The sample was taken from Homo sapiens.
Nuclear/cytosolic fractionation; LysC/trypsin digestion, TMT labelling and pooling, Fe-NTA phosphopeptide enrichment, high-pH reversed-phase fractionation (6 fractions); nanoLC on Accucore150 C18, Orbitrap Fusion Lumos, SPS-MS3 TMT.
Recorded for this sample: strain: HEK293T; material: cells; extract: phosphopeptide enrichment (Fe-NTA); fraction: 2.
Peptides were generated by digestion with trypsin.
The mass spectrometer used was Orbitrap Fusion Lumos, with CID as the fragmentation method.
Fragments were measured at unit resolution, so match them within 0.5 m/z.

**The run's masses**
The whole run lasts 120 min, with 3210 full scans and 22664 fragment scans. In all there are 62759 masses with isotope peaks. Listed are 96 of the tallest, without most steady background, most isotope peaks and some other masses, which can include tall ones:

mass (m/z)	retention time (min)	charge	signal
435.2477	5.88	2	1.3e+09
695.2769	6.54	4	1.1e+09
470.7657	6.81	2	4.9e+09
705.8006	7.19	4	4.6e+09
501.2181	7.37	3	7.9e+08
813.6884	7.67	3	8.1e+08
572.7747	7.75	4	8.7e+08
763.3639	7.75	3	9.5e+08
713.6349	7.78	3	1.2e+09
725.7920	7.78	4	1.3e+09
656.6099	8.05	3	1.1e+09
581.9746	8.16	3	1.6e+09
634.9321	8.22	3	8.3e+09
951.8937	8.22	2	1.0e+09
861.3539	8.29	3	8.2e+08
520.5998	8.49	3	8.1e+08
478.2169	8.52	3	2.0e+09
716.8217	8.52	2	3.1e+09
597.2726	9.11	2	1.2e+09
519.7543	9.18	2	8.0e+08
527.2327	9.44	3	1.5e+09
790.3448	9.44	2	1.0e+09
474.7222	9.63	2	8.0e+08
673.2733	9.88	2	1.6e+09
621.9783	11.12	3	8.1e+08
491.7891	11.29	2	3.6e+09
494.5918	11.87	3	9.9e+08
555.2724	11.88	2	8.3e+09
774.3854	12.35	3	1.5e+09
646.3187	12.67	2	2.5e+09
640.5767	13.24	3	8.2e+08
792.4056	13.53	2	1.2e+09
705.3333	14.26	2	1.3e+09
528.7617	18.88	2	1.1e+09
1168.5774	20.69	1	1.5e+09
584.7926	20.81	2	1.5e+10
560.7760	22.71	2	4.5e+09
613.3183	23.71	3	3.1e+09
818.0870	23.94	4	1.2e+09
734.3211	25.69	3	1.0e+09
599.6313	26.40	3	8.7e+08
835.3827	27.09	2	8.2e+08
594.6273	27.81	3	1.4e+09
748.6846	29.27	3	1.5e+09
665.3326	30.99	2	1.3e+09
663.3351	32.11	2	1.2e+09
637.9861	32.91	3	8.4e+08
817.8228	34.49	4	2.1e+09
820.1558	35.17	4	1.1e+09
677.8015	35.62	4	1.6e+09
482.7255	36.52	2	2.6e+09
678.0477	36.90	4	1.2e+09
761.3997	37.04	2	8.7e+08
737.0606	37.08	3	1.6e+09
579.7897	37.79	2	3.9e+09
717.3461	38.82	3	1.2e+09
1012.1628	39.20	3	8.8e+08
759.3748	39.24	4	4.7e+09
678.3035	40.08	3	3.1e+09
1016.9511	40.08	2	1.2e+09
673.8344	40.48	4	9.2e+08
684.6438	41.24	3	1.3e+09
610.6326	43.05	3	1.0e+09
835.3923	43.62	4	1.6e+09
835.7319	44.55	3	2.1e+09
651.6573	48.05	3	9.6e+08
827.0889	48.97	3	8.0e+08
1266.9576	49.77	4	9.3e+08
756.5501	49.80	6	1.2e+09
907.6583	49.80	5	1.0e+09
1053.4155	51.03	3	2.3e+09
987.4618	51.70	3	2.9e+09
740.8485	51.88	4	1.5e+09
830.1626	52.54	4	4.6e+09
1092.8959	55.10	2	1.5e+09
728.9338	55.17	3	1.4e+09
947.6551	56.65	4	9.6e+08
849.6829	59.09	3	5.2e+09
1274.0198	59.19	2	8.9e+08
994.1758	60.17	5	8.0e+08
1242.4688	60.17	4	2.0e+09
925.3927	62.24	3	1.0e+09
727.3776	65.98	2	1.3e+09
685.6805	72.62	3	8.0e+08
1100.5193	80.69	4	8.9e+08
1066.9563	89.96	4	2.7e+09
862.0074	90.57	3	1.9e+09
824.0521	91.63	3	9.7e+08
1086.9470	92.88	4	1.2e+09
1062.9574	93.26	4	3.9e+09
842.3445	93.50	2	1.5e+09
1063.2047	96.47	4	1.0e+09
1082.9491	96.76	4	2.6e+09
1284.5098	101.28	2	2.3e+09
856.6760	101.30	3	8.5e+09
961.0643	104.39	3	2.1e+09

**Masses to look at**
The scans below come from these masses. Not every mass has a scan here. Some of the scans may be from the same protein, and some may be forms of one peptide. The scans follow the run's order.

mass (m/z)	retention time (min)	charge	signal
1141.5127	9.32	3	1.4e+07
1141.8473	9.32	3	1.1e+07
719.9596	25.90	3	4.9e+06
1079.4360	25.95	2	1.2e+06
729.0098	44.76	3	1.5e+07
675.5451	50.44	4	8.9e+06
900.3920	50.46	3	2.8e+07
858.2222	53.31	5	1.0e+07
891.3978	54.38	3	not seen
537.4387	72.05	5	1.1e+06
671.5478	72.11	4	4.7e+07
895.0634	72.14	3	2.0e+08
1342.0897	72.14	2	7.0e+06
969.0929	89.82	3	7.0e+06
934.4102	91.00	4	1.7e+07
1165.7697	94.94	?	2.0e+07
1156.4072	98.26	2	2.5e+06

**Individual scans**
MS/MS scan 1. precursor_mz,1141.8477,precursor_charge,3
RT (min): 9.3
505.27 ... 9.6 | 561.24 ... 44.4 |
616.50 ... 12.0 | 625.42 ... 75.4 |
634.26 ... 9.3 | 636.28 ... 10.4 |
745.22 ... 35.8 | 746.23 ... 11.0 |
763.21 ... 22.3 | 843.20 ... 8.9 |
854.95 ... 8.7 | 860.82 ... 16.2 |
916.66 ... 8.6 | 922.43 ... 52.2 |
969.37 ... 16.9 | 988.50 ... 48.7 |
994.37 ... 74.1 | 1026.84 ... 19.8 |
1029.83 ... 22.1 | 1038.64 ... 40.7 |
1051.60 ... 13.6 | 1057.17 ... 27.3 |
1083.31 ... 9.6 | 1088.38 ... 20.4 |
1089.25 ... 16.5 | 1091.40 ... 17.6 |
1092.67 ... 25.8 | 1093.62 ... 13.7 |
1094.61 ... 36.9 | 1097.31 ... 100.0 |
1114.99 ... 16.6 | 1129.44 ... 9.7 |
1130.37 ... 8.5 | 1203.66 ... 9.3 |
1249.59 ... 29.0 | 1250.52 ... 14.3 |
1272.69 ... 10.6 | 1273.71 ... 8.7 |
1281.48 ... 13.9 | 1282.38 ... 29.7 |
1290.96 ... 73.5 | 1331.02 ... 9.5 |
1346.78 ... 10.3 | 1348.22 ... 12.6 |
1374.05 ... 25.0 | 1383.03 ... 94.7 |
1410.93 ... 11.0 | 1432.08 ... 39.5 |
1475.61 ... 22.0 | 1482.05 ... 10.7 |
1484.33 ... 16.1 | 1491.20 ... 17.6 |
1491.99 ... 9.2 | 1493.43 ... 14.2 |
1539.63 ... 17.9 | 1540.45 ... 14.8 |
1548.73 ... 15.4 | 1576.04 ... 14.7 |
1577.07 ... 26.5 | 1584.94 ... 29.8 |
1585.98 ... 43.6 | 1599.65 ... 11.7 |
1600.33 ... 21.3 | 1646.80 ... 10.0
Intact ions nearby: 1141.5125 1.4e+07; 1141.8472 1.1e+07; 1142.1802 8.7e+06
Rank 1: (+229.16)-DTDS(+79.97)DREAGTETGGENNDK(+229.16)EEEEK(+229.16) at M+1
ID confidence: tentative
Competing matches: (+229.16)-DTDSDREAGTET(+79.97)GGENNDK(+229.16)EEEEK(+229.16) at M+1 - doubtful; (+229.16)-DTDSDREAGT(+79.97)ETGGENNDK(+229.16)EEEEK(+229.16) at M+1 - doubtful; (+229.16)-DT(+79.97)DSDREAGTETGGENNDK(+229.16)EEEEK(+229.16) at M+1 - doubtful
The site of the modification is ambiguous.
Interpreted peaks (first sequence): [(505.27, "y2"), (634.26, "y3"), (763.21, "y4"), (1249.59, "y6"), (625.42, "y6++"), (969.37, "y13++"), (1290.96, "y19++"), (860.82, "y19+++"), (1348.22, "y20++"), (1432.08, "y21++"), (1539.63, "y23++"), (1026.84, "y23+++"), (561.24, "b3"), (843.20, "b5"), (1029.83, "b17++"), (1331.02, "b20++"), (1203.66, "y18-H2O++"), (994.37, "y23-H3PO4+++"), (1038.64, "b18-H3PO4++"), (745.22, "b5-H3PO4 or b12-H3PO4++"), (1281.48, "b20-H3PO4++ or y19-H2O++"), (1250.52, "y6 13C")]

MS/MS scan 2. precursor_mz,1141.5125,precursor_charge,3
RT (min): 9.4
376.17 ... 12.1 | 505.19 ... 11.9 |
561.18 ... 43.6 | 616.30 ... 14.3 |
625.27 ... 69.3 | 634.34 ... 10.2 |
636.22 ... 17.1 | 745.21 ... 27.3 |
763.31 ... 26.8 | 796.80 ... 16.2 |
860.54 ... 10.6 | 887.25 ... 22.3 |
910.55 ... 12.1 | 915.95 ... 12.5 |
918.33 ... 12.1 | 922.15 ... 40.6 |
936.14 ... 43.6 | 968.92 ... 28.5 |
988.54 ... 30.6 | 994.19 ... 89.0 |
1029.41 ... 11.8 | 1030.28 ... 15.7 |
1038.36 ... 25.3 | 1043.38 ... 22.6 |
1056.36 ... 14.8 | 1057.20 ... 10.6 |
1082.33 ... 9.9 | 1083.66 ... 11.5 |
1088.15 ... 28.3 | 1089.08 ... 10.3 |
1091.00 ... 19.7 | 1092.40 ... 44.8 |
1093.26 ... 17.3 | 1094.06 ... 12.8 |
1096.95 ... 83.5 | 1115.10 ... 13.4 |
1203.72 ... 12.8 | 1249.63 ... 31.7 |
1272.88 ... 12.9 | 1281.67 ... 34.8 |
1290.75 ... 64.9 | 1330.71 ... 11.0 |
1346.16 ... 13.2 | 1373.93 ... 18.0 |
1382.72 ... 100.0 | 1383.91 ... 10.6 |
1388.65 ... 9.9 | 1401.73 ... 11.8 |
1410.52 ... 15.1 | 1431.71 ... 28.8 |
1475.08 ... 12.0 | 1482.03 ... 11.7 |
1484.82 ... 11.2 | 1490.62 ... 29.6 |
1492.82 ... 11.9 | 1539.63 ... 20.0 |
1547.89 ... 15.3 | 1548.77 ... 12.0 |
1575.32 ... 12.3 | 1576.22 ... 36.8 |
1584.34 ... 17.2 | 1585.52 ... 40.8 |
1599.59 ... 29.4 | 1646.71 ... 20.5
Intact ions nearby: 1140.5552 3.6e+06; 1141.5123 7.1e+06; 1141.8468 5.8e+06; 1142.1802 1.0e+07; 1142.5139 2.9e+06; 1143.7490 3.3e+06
Rank 1: (+229.16)-DTDS(+79.97)DREAGTETGGENNDK(+229.16)EEEEK(+229.16)
ID confidence: tentative
Competing matches: (+229.16)-DTDSDREAGT(+79.97)ETGGENNDK(+229.16)EEEEK(+229.16) - tentative; (+229.16)-DTDSDREAGTET(+79.97)GGENNDK(+229.16)EEEEK(+229.16) - doubtful
The site of the modification is ambiguous.
Interpreted peaks (first sequence): [(376.17, "y1"), (505.19, "y2"), (634.34, "y3"), (763.31, "y4"), (1249.63, "y6"), (625.27, "y6++"), (796.80, "y9++"), (918.33, "y12++"), (968.92, "y13++"), (1290.75, "y19++"), (1431.71, "y21++"), (1539.63, "y23++"), (561.18, "b3"), (915.95, "b15++"), (1330.71, "b20++"), (1203.72, "y18-H2O++"), (1382.72, "y21-H3PO4++"), (922.15, "y21-H3PO4+++"), (1490.62, "y23-H3PO4++"), (994.19, "y23-H3PO4+++"), (1388.65, "b11-H3PO4"), (1038.36, "b18-H3PO4++"), (1281.67, "b20-H3PO4++"), (1346.16, "b21-H3PO4++"), (1410.52, "b22-H3PO4++"), (1475.08, "b23-H3PO4++"), (1030.28, "b17++ or b7-H3PO4")]

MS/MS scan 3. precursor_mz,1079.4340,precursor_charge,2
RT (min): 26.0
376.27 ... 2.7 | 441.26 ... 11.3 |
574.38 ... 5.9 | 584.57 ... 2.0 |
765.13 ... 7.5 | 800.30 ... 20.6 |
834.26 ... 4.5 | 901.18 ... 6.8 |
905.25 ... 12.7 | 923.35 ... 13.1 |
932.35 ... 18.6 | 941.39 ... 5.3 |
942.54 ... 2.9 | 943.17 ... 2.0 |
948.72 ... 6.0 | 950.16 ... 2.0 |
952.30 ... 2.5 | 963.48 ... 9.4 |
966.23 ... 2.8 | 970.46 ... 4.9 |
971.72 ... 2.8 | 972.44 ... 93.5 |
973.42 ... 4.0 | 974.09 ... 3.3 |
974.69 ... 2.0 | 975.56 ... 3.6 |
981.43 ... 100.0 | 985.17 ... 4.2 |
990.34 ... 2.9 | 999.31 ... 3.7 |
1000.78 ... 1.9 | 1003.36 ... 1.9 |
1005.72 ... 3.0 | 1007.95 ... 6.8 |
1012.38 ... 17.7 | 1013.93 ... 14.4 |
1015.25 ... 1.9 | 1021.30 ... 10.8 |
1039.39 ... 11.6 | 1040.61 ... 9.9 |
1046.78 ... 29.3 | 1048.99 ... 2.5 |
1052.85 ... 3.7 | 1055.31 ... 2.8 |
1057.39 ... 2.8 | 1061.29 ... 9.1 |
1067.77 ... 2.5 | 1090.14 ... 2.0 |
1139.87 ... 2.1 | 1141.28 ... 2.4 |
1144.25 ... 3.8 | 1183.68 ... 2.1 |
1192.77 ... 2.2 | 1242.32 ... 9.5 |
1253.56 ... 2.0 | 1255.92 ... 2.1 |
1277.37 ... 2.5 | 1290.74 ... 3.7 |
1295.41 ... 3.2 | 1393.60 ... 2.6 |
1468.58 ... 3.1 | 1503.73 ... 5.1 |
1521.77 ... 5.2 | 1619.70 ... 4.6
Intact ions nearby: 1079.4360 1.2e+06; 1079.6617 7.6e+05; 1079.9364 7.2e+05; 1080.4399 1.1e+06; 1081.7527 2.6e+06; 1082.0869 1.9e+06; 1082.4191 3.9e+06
Rank 1: (+229.16)-AAS(+79.97)PES(+79.97)ASS(+79.97)TPESLQAR
ID confidence: tentative
Competing matches: (+229.16)-AAS(+79.97)PES(+79.97)ASST(+79.97)PESLQAR - doubtful; (+229.16)-AAS(+79.97)PES(+79.97)AS(+79.97)STPESLQAR - doubtful
The site of the modification is ambiguous.
Interpreted peaks (first sequence): [(574.38, "y5"), (800.30, "y7"), (1393.60, "y12"), (1619.70, "y14"), (765.13, "b5"), (932.35, "b6"), (1003.36, "b7"), (1090.14, "b8"), (970.46, "y9-H3PO4"), (1057.39, "y10-H3PO4"), (1295.41, "y12-H3PO4"), (441.26, "b3-H3PO4"), (834.26, "b6-H3PO4"), (905.25, "b7-H3PO4"), (985.17, "b7-H2O")]

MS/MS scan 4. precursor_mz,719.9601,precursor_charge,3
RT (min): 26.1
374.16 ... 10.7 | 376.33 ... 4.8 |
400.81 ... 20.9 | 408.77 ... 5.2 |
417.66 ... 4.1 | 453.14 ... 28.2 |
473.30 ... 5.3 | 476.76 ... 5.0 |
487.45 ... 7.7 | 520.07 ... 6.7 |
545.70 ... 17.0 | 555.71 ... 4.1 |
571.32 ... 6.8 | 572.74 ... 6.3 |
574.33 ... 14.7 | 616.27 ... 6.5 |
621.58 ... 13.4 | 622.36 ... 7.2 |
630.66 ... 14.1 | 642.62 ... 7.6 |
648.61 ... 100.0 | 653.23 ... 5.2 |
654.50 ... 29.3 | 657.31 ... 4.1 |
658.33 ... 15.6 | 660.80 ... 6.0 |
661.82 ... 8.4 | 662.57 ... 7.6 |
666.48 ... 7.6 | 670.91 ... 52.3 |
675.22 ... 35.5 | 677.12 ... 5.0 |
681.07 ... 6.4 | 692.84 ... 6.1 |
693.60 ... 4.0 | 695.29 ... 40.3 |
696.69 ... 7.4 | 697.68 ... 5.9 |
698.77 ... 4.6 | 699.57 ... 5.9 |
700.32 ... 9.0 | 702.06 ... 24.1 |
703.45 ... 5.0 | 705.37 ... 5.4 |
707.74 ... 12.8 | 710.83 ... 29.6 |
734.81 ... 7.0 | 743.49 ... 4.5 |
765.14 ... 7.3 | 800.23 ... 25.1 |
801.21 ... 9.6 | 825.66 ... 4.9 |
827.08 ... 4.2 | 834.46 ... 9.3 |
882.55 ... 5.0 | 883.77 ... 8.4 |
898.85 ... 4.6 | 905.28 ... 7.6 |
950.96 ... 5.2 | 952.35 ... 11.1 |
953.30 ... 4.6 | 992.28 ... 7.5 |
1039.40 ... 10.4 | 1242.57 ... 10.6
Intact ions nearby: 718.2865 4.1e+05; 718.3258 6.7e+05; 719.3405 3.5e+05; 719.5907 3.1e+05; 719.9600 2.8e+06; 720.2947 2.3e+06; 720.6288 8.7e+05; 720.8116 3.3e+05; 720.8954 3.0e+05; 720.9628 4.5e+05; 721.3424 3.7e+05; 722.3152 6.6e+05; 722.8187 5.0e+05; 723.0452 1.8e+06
Rank 1: (+229.16)-AAS(+79.97)PES(+79.97)ASST(+79.97)PESLQAR
ID confidence: tentative
Competing matches: (+229.16)-AAS(+79.97)PES(+79.97)ASS(+79.97)TPESLQAR - doubtful
The site of the modification is ambiguous.
Interpreted peaks (first sequence): [(374.16, "y3"), (487.45, "y4"), (574.33, "y5"), (703.45, "y6"), (800.23, "y7"), (400.81, "y7++"), (545.70, "b8++"), (648.61, "y12-H3PO4++"), (834.46, "b6-H3PO4"), (905.28, "b7-H3PO4"), (630.66, "b10-H3PO4++"), (670.91, "b10-H2O++"), (883.77, "b14-H2O++"), (801.21, "y7 13C")]

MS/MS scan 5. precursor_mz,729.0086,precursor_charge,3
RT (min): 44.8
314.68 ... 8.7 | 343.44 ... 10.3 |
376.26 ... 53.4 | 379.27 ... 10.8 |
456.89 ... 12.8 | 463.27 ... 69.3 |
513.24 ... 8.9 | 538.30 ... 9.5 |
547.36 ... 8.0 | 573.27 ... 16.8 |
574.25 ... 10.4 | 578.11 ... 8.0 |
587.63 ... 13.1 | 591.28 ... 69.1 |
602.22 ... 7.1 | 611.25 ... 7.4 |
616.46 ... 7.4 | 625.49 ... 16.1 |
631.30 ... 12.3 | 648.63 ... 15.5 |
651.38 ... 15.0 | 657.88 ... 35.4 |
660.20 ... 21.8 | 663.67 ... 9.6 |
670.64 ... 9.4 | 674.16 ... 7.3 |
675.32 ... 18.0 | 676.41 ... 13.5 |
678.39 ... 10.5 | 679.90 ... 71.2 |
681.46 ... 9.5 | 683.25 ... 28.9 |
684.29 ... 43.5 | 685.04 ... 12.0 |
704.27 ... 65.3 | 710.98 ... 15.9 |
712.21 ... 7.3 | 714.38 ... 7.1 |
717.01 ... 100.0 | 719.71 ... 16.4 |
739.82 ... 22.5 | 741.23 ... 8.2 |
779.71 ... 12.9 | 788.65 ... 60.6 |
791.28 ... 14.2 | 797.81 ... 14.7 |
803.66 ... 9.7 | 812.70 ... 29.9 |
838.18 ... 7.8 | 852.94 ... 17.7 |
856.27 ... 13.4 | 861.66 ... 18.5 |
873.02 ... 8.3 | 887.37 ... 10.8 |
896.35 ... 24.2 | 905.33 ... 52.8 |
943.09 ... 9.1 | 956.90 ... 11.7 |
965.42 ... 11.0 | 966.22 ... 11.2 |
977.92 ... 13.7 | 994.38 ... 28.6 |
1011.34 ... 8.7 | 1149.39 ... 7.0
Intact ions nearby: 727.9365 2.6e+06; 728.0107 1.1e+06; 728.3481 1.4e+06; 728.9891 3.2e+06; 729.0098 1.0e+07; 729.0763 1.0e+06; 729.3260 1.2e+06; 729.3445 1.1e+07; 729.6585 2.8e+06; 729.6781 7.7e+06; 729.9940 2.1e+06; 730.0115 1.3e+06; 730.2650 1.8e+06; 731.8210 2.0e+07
Rank 1: (+229.16)-AQS(+79.97)TDS(+79.97)LGTSGSLQSK(+229.16)
ID confidence: doubtful
Competing matches: (+229.16)-AQS(+79.97)TDSLGT(+79.97)SGSLQSK(+229.16) - doubtful; (+229.16)-AQSTDS(+79.97)LGT(+79.97)SGSLQSK(+229.16) - doubtful; (+229.16)-AQST(+79.97)DS(+79.97)LGTSGSLQSK(+229.16) - doubtful
The site of the modification is ambiguous.
Interpreted peaks (first sequence): [(376.26, "y1"), (463.27, "y2"), (591.28, "y3"), (704.27, "y4"), (547.36, "y9++"), (943.09, "y15++"), (1149.39, "b8"), (741.23, "b12++"), (797.81, "b13++"), (905.33, "b15++"), (714.38, "b5-H3PO4"), (994.38, "b7-H3PO4"), (660.20, "b10-H2O++"), (852.94, "b14-H2O++"), (856.27, "b15-H3PO4++"), (896.35, "b15-H2O++")]

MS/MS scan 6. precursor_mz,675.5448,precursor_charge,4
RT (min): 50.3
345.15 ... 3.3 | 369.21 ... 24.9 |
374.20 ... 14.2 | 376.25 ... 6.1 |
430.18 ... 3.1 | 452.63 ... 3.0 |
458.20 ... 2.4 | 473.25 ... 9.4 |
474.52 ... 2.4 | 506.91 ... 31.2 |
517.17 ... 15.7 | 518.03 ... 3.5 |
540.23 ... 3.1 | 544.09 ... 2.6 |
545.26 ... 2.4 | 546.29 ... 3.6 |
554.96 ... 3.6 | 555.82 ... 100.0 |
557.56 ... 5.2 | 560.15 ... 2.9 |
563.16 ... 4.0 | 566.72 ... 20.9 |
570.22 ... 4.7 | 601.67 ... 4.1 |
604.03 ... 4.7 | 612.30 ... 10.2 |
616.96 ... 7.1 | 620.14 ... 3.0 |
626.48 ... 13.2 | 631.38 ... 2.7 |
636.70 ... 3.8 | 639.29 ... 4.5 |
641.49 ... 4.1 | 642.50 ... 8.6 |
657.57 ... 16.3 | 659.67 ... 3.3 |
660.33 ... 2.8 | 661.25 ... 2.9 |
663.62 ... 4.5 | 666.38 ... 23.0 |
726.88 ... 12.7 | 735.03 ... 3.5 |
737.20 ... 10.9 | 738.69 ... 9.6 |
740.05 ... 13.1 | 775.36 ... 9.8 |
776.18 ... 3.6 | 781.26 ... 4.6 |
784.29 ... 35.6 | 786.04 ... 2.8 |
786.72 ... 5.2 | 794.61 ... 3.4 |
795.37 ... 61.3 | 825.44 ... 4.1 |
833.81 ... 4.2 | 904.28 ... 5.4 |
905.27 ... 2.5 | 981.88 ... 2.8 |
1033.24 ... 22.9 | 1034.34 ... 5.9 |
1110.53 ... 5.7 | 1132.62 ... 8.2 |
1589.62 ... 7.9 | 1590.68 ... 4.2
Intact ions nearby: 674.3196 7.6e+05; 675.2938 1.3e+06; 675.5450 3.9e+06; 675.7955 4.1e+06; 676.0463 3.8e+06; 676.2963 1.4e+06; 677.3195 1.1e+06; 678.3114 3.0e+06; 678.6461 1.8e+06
Rank 1: (+229.16)-EADDDEEVDDNIPEM(+15.99)PS(+79.97)PK(+229.16)
ID confidence: confident
Competing matches: none in contention
Interpreted peaks: [(376.25, "y1"), (473.25, "y2"), (737.20, "y4"), (369.21, "y4++"), (1110.53, "y7"), (555.82, "y7++"), (612.30, "y8++"), (726.88, "y10++"), (784.29, "y11++"), (833.81, "y12++"), (430.18, "b2"), (660.33, "b4"), (775.36, "b5"), (904.28, "b6"), (1033.24, "b7"), (1132.62, "b8"), (566.72, "b8++"), (738.69, "b11++"), (1589.62, "b12"), (795.37, "b12++"), (981.88, "b15++"), (639.29, "y4-H3PO4"), (458.20, "y6-H3PO4++"), (506.91, "y7-H3PO4++"), (517.17, "a3 or b7++"), (776.18, "b5 13C"), (905.27, "b6 13C"), (1034.34, "b7 13C"), (1590.68, "b12 13C")]

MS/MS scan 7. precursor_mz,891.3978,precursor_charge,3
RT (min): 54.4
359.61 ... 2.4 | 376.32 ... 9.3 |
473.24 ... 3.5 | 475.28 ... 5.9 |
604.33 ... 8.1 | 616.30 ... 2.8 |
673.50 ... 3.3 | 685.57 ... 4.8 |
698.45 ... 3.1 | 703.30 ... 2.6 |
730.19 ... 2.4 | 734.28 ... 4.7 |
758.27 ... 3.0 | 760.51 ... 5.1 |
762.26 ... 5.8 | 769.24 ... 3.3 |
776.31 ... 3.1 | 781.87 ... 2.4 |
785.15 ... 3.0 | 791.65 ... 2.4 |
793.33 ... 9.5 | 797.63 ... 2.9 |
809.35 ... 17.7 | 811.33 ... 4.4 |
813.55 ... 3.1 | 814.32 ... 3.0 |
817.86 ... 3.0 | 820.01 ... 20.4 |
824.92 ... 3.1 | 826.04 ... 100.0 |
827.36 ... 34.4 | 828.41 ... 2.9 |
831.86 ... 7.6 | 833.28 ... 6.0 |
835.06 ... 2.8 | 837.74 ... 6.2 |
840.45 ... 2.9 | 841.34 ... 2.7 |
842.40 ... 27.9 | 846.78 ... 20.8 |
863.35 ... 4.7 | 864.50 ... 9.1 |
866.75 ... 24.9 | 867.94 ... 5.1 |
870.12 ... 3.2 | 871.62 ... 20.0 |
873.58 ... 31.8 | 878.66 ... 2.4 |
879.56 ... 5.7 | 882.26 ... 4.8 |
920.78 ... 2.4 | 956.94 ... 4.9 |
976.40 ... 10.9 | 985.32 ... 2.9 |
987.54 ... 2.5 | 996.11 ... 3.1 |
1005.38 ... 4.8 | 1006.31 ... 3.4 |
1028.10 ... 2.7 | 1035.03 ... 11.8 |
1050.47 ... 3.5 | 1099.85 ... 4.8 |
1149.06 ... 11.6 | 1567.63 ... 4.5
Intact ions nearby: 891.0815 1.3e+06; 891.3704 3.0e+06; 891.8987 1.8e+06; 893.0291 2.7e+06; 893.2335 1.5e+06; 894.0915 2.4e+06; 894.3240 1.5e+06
Rank 1: (+229.16)-DSSSQENMVEDC(+57.02)LYET(+79.97)VK(+229.16)
ID confidence: fairly confident
Competing matches: none in contention
Interpreted peaks: [(376.32, "y1"), (475.28, "y2"), (734.28, "b5"), (863.35, "b6"), (604.33, "b9++"), (1149.06, "b17++"), (1050.47, "b16-H3PO4++")]

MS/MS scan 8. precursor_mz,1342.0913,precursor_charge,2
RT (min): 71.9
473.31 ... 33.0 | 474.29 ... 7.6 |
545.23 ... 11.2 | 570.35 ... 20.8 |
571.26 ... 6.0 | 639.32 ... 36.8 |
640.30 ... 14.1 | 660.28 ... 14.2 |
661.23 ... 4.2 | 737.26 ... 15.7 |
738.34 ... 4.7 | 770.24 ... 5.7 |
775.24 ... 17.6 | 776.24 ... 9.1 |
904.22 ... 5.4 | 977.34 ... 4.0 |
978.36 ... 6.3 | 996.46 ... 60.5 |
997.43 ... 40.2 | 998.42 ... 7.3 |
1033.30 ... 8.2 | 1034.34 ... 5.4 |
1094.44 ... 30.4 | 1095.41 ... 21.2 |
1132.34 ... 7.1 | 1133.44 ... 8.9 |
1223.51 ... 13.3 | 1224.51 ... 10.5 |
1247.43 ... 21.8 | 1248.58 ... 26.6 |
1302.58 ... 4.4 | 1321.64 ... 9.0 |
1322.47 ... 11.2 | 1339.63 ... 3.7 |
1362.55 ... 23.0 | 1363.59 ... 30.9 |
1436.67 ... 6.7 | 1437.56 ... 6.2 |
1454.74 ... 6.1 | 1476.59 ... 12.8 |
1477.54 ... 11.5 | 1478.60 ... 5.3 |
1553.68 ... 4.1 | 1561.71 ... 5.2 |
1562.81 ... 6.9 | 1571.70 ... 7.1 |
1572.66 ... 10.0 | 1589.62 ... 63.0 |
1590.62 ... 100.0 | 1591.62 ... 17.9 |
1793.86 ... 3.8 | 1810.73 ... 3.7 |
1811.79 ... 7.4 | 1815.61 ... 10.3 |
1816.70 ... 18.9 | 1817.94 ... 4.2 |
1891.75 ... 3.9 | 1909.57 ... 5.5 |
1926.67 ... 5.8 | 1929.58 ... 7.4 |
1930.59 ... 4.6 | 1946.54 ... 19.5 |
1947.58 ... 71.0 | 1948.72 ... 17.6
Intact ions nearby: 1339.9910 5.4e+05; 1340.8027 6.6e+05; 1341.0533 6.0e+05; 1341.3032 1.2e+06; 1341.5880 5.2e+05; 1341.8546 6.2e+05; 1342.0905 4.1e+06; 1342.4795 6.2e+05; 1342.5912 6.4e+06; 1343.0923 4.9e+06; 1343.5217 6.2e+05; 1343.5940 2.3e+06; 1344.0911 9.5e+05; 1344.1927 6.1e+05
Against scan 6, the neutral mass is about 15.98 Da lighter. The peaks in common include scan 6's b4, b5, b6, b7, b8, b12, y2 and y4. Shifted by that mass: that scan's y7 to 1094.44.
Rank 1: (+229.16)-EADDDEEVDDNIPEMPS(+79.97)PK(+229.16)
ID confidence: confident
Competing matches: none in contention
Interpreted peaks: [(473.31, "y2"), (640.30, "y3"), (737.26, "y4"), (997.43, "y6"), (1094.44, "y7"), (1321.64, "y9"), (1436.67, "y10"), (545.23, "b3"), (660.28, "b4"), (775.24, "b5"), (904.22, "b6"), (1033.30, "b7"), (1132.34, "b8"), (1247.43, "b9"), (1362.55, "b10"), (1476.59, "b11"), (1589.62, "b12"), (1815.61, "b14"), (639.32, "y4-H3PO4"), (996.46, "y7-H3PO4"), (1223.51, "y9-H3PO4"), (1810.73, "y14-H3PO4"), (1891.75, "y14-NH3"), (1571.70, "b12-H2O"), (1572.66, "b12-NH3"), (1561.71, "a12"), (474.29, "y2 13C"), (661.23, "b4 13C"), (738.34, "y4 13C"), (776.24, "b5 13C"), (998.42, "y6 13C"), (1034.34, "b7 13C"), (1095.41, "y7 13C"), (1224.51, "y9-H3PO4 13C"), (1437.56, "y10 13C"), (1477.54, "b11 13C")]

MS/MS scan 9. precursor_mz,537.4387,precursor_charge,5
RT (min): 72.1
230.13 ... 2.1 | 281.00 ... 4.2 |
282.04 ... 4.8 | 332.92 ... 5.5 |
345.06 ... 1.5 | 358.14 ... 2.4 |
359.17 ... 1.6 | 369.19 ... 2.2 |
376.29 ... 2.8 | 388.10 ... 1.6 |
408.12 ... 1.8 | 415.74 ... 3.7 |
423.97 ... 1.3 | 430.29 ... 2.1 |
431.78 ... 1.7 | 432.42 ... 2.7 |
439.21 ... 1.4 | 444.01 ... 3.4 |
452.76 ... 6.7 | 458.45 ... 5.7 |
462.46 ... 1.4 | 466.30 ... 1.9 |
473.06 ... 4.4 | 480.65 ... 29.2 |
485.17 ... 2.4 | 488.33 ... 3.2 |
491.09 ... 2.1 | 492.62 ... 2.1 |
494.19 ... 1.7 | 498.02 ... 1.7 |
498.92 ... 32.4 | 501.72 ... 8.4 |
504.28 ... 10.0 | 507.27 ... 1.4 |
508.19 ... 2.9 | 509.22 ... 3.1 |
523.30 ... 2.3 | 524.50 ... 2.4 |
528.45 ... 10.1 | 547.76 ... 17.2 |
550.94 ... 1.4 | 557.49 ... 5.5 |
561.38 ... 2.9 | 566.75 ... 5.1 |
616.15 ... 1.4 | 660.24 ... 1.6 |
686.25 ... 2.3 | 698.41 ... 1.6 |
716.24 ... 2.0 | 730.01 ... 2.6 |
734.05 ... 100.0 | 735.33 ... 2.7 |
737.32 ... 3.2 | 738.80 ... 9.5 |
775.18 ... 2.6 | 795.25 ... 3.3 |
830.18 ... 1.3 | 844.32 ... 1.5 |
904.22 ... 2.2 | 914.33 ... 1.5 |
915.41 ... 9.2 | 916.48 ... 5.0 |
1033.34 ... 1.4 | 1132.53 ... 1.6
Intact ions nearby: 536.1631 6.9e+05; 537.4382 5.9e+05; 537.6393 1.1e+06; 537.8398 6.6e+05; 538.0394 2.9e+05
The same neutral mass as scan 8, in a different charge state and at about the same time. Recurring here: that scan's b5, b6 and y4.
Rank 1: (+229.16)-EADDDEEVDDNIPEMPS(+79.97)PK(+229.16)
ID confidence: confident
Competing matches: none in contention
Interpreted peaks: [(376.29, "y1"), (737.32, "y4"), (369.19, "y4++"), (547.76, "y7++"), (430.29, "b2"), (775.18, "b5"), (904.22, "b6"), (738.80, "b11++"), (498.92, "y7-H3PO4++")]

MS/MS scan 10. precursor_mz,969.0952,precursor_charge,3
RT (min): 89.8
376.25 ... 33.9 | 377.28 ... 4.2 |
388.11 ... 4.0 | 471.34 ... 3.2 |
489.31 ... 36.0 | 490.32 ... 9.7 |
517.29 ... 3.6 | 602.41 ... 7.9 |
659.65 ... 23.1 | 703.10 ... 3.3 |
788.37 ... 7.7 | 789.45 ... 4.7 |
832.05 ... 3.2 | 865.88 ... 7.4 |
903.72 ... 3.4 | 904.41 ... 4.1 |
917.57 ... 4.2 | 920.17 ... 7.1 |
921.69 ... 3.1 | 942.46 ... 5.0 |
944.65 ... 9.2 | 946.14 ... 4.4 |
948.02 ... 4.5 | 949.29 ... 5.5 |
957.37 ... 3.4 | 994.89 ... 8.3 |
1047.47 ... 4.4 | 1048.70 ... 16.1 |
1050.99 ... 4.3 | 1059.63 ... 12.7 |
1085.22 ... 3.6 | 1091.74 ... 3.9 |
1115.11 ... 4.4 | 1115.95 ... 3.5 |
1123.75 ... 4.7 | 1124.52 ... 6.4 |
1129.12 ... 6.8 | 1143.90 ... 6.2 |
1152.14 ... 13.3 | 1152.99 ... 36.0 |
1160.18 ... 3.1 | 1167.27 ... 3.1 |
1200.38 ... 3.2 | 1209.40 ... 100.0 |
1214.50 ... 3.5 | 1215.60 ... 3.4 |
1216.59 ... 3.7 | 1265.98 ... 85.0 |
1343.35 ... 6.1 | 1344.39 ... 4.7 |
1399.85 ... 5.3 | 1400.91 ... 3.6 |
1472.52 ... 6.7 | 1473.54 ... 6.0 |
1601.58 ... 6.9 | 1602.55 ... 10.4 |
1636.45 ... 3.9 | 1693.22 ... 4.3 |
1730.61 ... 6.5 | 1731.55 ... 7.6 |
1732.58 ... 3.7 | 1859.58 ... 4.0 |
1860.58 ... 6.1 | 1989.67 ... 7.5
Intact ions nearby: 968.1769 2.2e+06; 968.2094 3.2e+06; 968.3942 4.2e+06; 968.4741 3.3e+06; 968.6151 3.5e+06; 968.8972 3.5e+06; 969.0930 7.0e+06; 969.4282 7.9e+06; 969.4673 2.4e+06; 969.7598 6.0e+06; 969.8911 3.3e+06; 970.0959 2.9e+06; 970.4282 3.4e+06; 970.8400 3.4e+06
Rank 1: (+229.16)-QMWDT(+79.97)NEEEEEEEEEGLLK(+229.16)
ID confidence: confident
Competing matches: none in contention
Interpreted peaks: [(376.25, "y1"), (489.31, "y2"), (602.41, "y3"), (659.65, "y4"), (788.37, "y5"), (917.57, "y6"), (1214.50, "b7"), (1343.35, "b8"), (1472.52, "b9"), (1601.58, "b10"), (1730.61, "b11"), (865.88, "b11++"), (1859.58, "b12"), (994.89, "b13++"), (1059.63, "b14++"), (1152.14, "b16++"), (1265.98, "b18++"), (1216.59, "b18-H3PO4++"), (1209.40, "b17++ or y17++"), (377.28, "y1 13C"), (490.32, "y2 13C"), (789.45, "y5 13C"), (1215.60, "b7 13C"), (1344.39, "b8 13C"), (1473.54, "b9 13C"), (1731.55, "b11 13C")]

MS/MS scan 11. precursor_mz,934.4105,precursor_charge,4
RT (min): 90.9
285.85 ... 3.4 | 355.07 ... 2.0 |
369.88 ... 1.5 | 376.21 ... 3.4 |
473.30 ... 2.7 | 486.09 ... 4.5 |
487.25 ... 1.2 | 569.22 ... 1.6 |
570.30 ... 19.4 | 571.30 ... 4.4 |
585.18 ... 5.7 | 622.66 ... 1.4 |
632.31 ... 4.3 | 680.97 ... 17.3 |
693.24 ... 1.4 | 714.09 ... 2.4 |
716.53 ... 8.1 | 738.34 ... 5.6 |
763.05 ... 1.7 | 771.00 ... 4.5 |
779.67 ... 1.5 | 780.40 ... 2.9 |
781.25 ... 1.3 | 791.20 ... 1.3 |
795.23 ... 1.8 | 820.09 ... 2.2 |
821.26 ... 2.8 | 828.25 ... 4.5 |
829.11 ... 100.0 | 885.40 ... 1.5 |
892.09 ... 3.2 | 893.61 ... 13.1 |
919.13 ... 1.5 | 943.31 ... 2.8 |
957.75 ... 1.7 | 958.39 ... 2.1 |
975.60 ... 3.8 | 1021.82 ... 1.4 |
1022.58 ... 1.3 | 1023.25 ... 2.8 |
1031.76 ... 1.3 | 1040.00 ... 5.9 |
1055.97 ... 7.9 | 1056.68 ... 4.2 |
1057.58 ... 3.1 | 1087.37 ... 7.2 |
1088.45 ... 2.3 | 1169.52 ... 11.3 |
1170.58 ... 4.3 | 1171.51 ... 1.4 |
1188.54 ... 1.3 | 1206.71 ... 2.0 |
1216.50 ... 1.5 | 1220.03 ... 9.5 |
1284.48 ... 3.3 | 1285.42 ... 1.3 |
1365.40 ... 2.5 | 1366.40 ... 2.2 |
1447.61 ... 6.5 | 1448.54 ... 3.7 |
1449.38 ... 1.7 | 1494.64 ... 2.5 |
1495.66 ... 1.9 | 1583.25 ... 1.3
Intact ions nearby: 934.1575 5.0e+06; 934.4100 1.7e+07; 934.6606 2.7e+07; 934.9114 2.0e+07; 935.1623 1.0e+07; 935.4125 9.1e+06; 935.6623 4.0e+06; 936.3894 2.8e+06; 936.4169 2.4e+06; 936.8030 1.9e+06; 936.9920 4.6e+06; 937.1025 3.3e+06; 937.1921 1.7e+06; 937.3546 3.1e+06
Rank 1: (+42.01)-AEQDVENDLLDYDEEEEPQAPQEST(+79.97)PAPPK(+229.16)
ID confidence: tentative
Competing matches: (+42.01)-AEQDVENDLLDYDEEEEPQAPQES(+79.97)TPAPPK(+229.16) - tentative
The site of the modification is ambiguous.
Interpreted peaks (first sequence): [(376.21, "y1"), (473.30, "y2"), (570.30, "y3"), (285.85, "y3++"), (738.34, "y5"), (680.97, "y10++"), (716.53, "y11++"), (829.11, "y13++"), (893.61, "y14++"), (958.39, "y15++"), (486.09, "b4"), (585.18, "b5"), (714.09, "b6"), (828.25, "b7"), (943.31, "b8"), (1169.52, "b10"), (1284.48, "b11"), (1447.61, "b12"), (1040.00, "b17++"), (487.25, "b4 13C"), (571.30, "y3 13C"), (1170.58, "b10 13C"), (1285.42, "b11 13C"), (1448.54, "b12 13C")]

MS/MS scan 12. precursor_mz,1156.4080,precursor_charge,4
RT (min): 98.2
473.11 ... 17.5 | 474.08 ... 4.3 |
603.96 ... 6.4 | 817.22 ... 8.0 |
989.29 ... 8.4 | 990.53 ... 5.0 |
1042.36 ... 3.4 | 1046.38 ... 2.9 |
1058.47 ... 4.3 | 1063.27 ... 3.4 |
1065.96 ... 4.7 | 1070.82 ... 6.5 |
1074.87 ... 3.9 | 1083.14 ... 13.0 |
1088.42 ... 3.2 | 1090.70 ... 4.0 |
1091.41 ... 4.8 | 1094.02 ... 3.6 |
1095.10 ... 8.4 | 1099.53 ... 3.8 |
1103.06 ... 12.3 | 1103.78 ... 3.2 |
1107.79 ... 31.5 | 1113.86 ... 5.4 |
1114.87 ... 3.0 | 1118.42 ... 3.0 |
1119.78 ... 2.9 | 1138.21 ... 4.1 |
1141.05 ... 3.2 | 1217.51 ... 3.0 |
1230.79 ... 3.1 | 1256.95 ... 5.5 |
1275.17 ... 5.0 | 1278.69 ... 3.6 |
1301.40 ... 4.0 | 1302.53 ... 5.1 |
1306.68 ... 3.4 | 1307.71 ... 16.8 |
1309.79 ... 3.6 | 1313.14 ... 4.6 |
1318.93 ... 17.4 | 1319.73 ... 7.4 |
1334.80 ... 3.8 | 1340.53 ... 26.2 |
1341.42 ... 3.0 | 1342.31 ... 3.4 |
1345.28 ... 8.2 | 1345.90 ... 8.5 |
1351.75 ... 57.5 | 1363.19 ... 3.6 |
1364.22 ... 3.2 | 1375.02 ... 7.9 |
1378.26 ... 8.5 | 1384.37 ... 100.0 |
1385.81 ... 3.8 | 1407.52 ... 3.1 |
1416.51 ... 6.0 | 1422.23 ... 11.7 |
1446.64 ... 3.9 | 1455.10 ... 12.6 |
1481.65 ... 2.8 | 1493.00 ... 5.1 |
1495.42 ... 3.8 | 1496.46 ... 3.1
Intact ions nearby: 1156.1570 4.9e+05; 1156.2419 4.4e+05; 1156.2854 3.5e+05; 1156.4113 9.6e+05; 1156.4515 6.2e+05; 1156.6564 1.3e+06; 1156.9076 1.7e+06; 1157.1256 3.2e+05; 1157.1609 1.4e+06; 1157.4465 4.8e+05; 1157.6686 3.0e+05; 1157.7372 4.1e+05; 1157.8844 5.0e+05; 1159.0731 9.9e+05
Rank 1: no confident match

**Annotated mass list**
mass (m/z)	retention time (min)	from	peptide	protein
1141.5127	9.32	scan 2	(+229.16)-DTDS(+79.97)DREAGTETGGENNDK(+229.16)EEEEK(+229.16) (site uncertain)	EZH2
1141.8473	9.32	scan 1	(+229.16)-DTDS(+79.97)DREAGTETGGENNDK(+229.16)EEEEK(+229.16) at M+1 (site uncertain)	EZH2
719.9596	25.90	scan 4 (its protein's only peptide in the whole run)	(+229.16)-AAS(+79.97)PES(+79.97)ASST(+79.97)PESLQAR (site uncertain)	CENPT (rests on one peptide)
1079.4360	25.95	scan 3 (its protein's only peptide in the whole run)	(+229.16)-AAS(+79.97)PES(+79.97)ASS(+79.97)TPESLQAR (site uncertain)	CENPT (rests on one peptide)
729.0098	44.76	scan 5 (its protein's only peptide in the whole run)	(+229.16)-AQS(+79.97)TDS(+79.97)LGTSGSLQSK(+229.16) (only a guess)	RABEP1, if the peptide is right (rests on one peptide)
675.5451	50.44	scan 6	(+229.16)-EADDDEEVDDNIPEM(+15.99)PS(+79.97)PK(+229.16)	DNMT1
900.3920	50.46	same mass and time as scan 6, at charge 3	(+229.16)-EADDDEEVDDNIPEM(+15.99)PS(+79.97)PK(+229.16)	DNMT1
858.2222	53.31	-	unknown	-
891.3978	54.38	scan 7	(+229.16)-DSSSQENMVEDC(+57.02)LYET(+79.97)VK(+229.16)	-
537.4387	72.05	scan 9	(+229.16)-EADDDEEVDDNIPEMPS(+79.97)PK(+229.16)	DNMT1
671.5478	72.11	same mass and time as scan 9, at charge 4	(+229.16)-EADDDEEVDDNIPEMPS(+79.97)PK(+229.16)	DNMT1
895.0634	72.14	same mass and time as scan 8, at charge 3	(+229.16)-EADDDEEVDDNIPEMPS(+79.97)PK(+229.16)	DNMT1
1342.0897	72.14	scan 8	(+229.16)-EADDDEEVDDNIPEMPS(+79.97)PK(+229.16)	DNMT1
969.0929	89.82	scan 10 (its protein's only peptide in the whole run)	(+229.16)-QMWDT(+79.97)NEEEEEEEEEGLLK(+229.16)	BCORL1 (rests on one peptide)
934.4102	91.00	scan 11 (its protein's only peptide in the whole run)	(+42.01)-AEQDVENDLLDYDEEEEPQAPQEST(+79.97)PAPPK(+229.16) (site uncertain)	DDX39A (rests on one peptide)
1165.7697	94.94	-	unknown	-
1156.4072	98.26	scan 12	unknown	-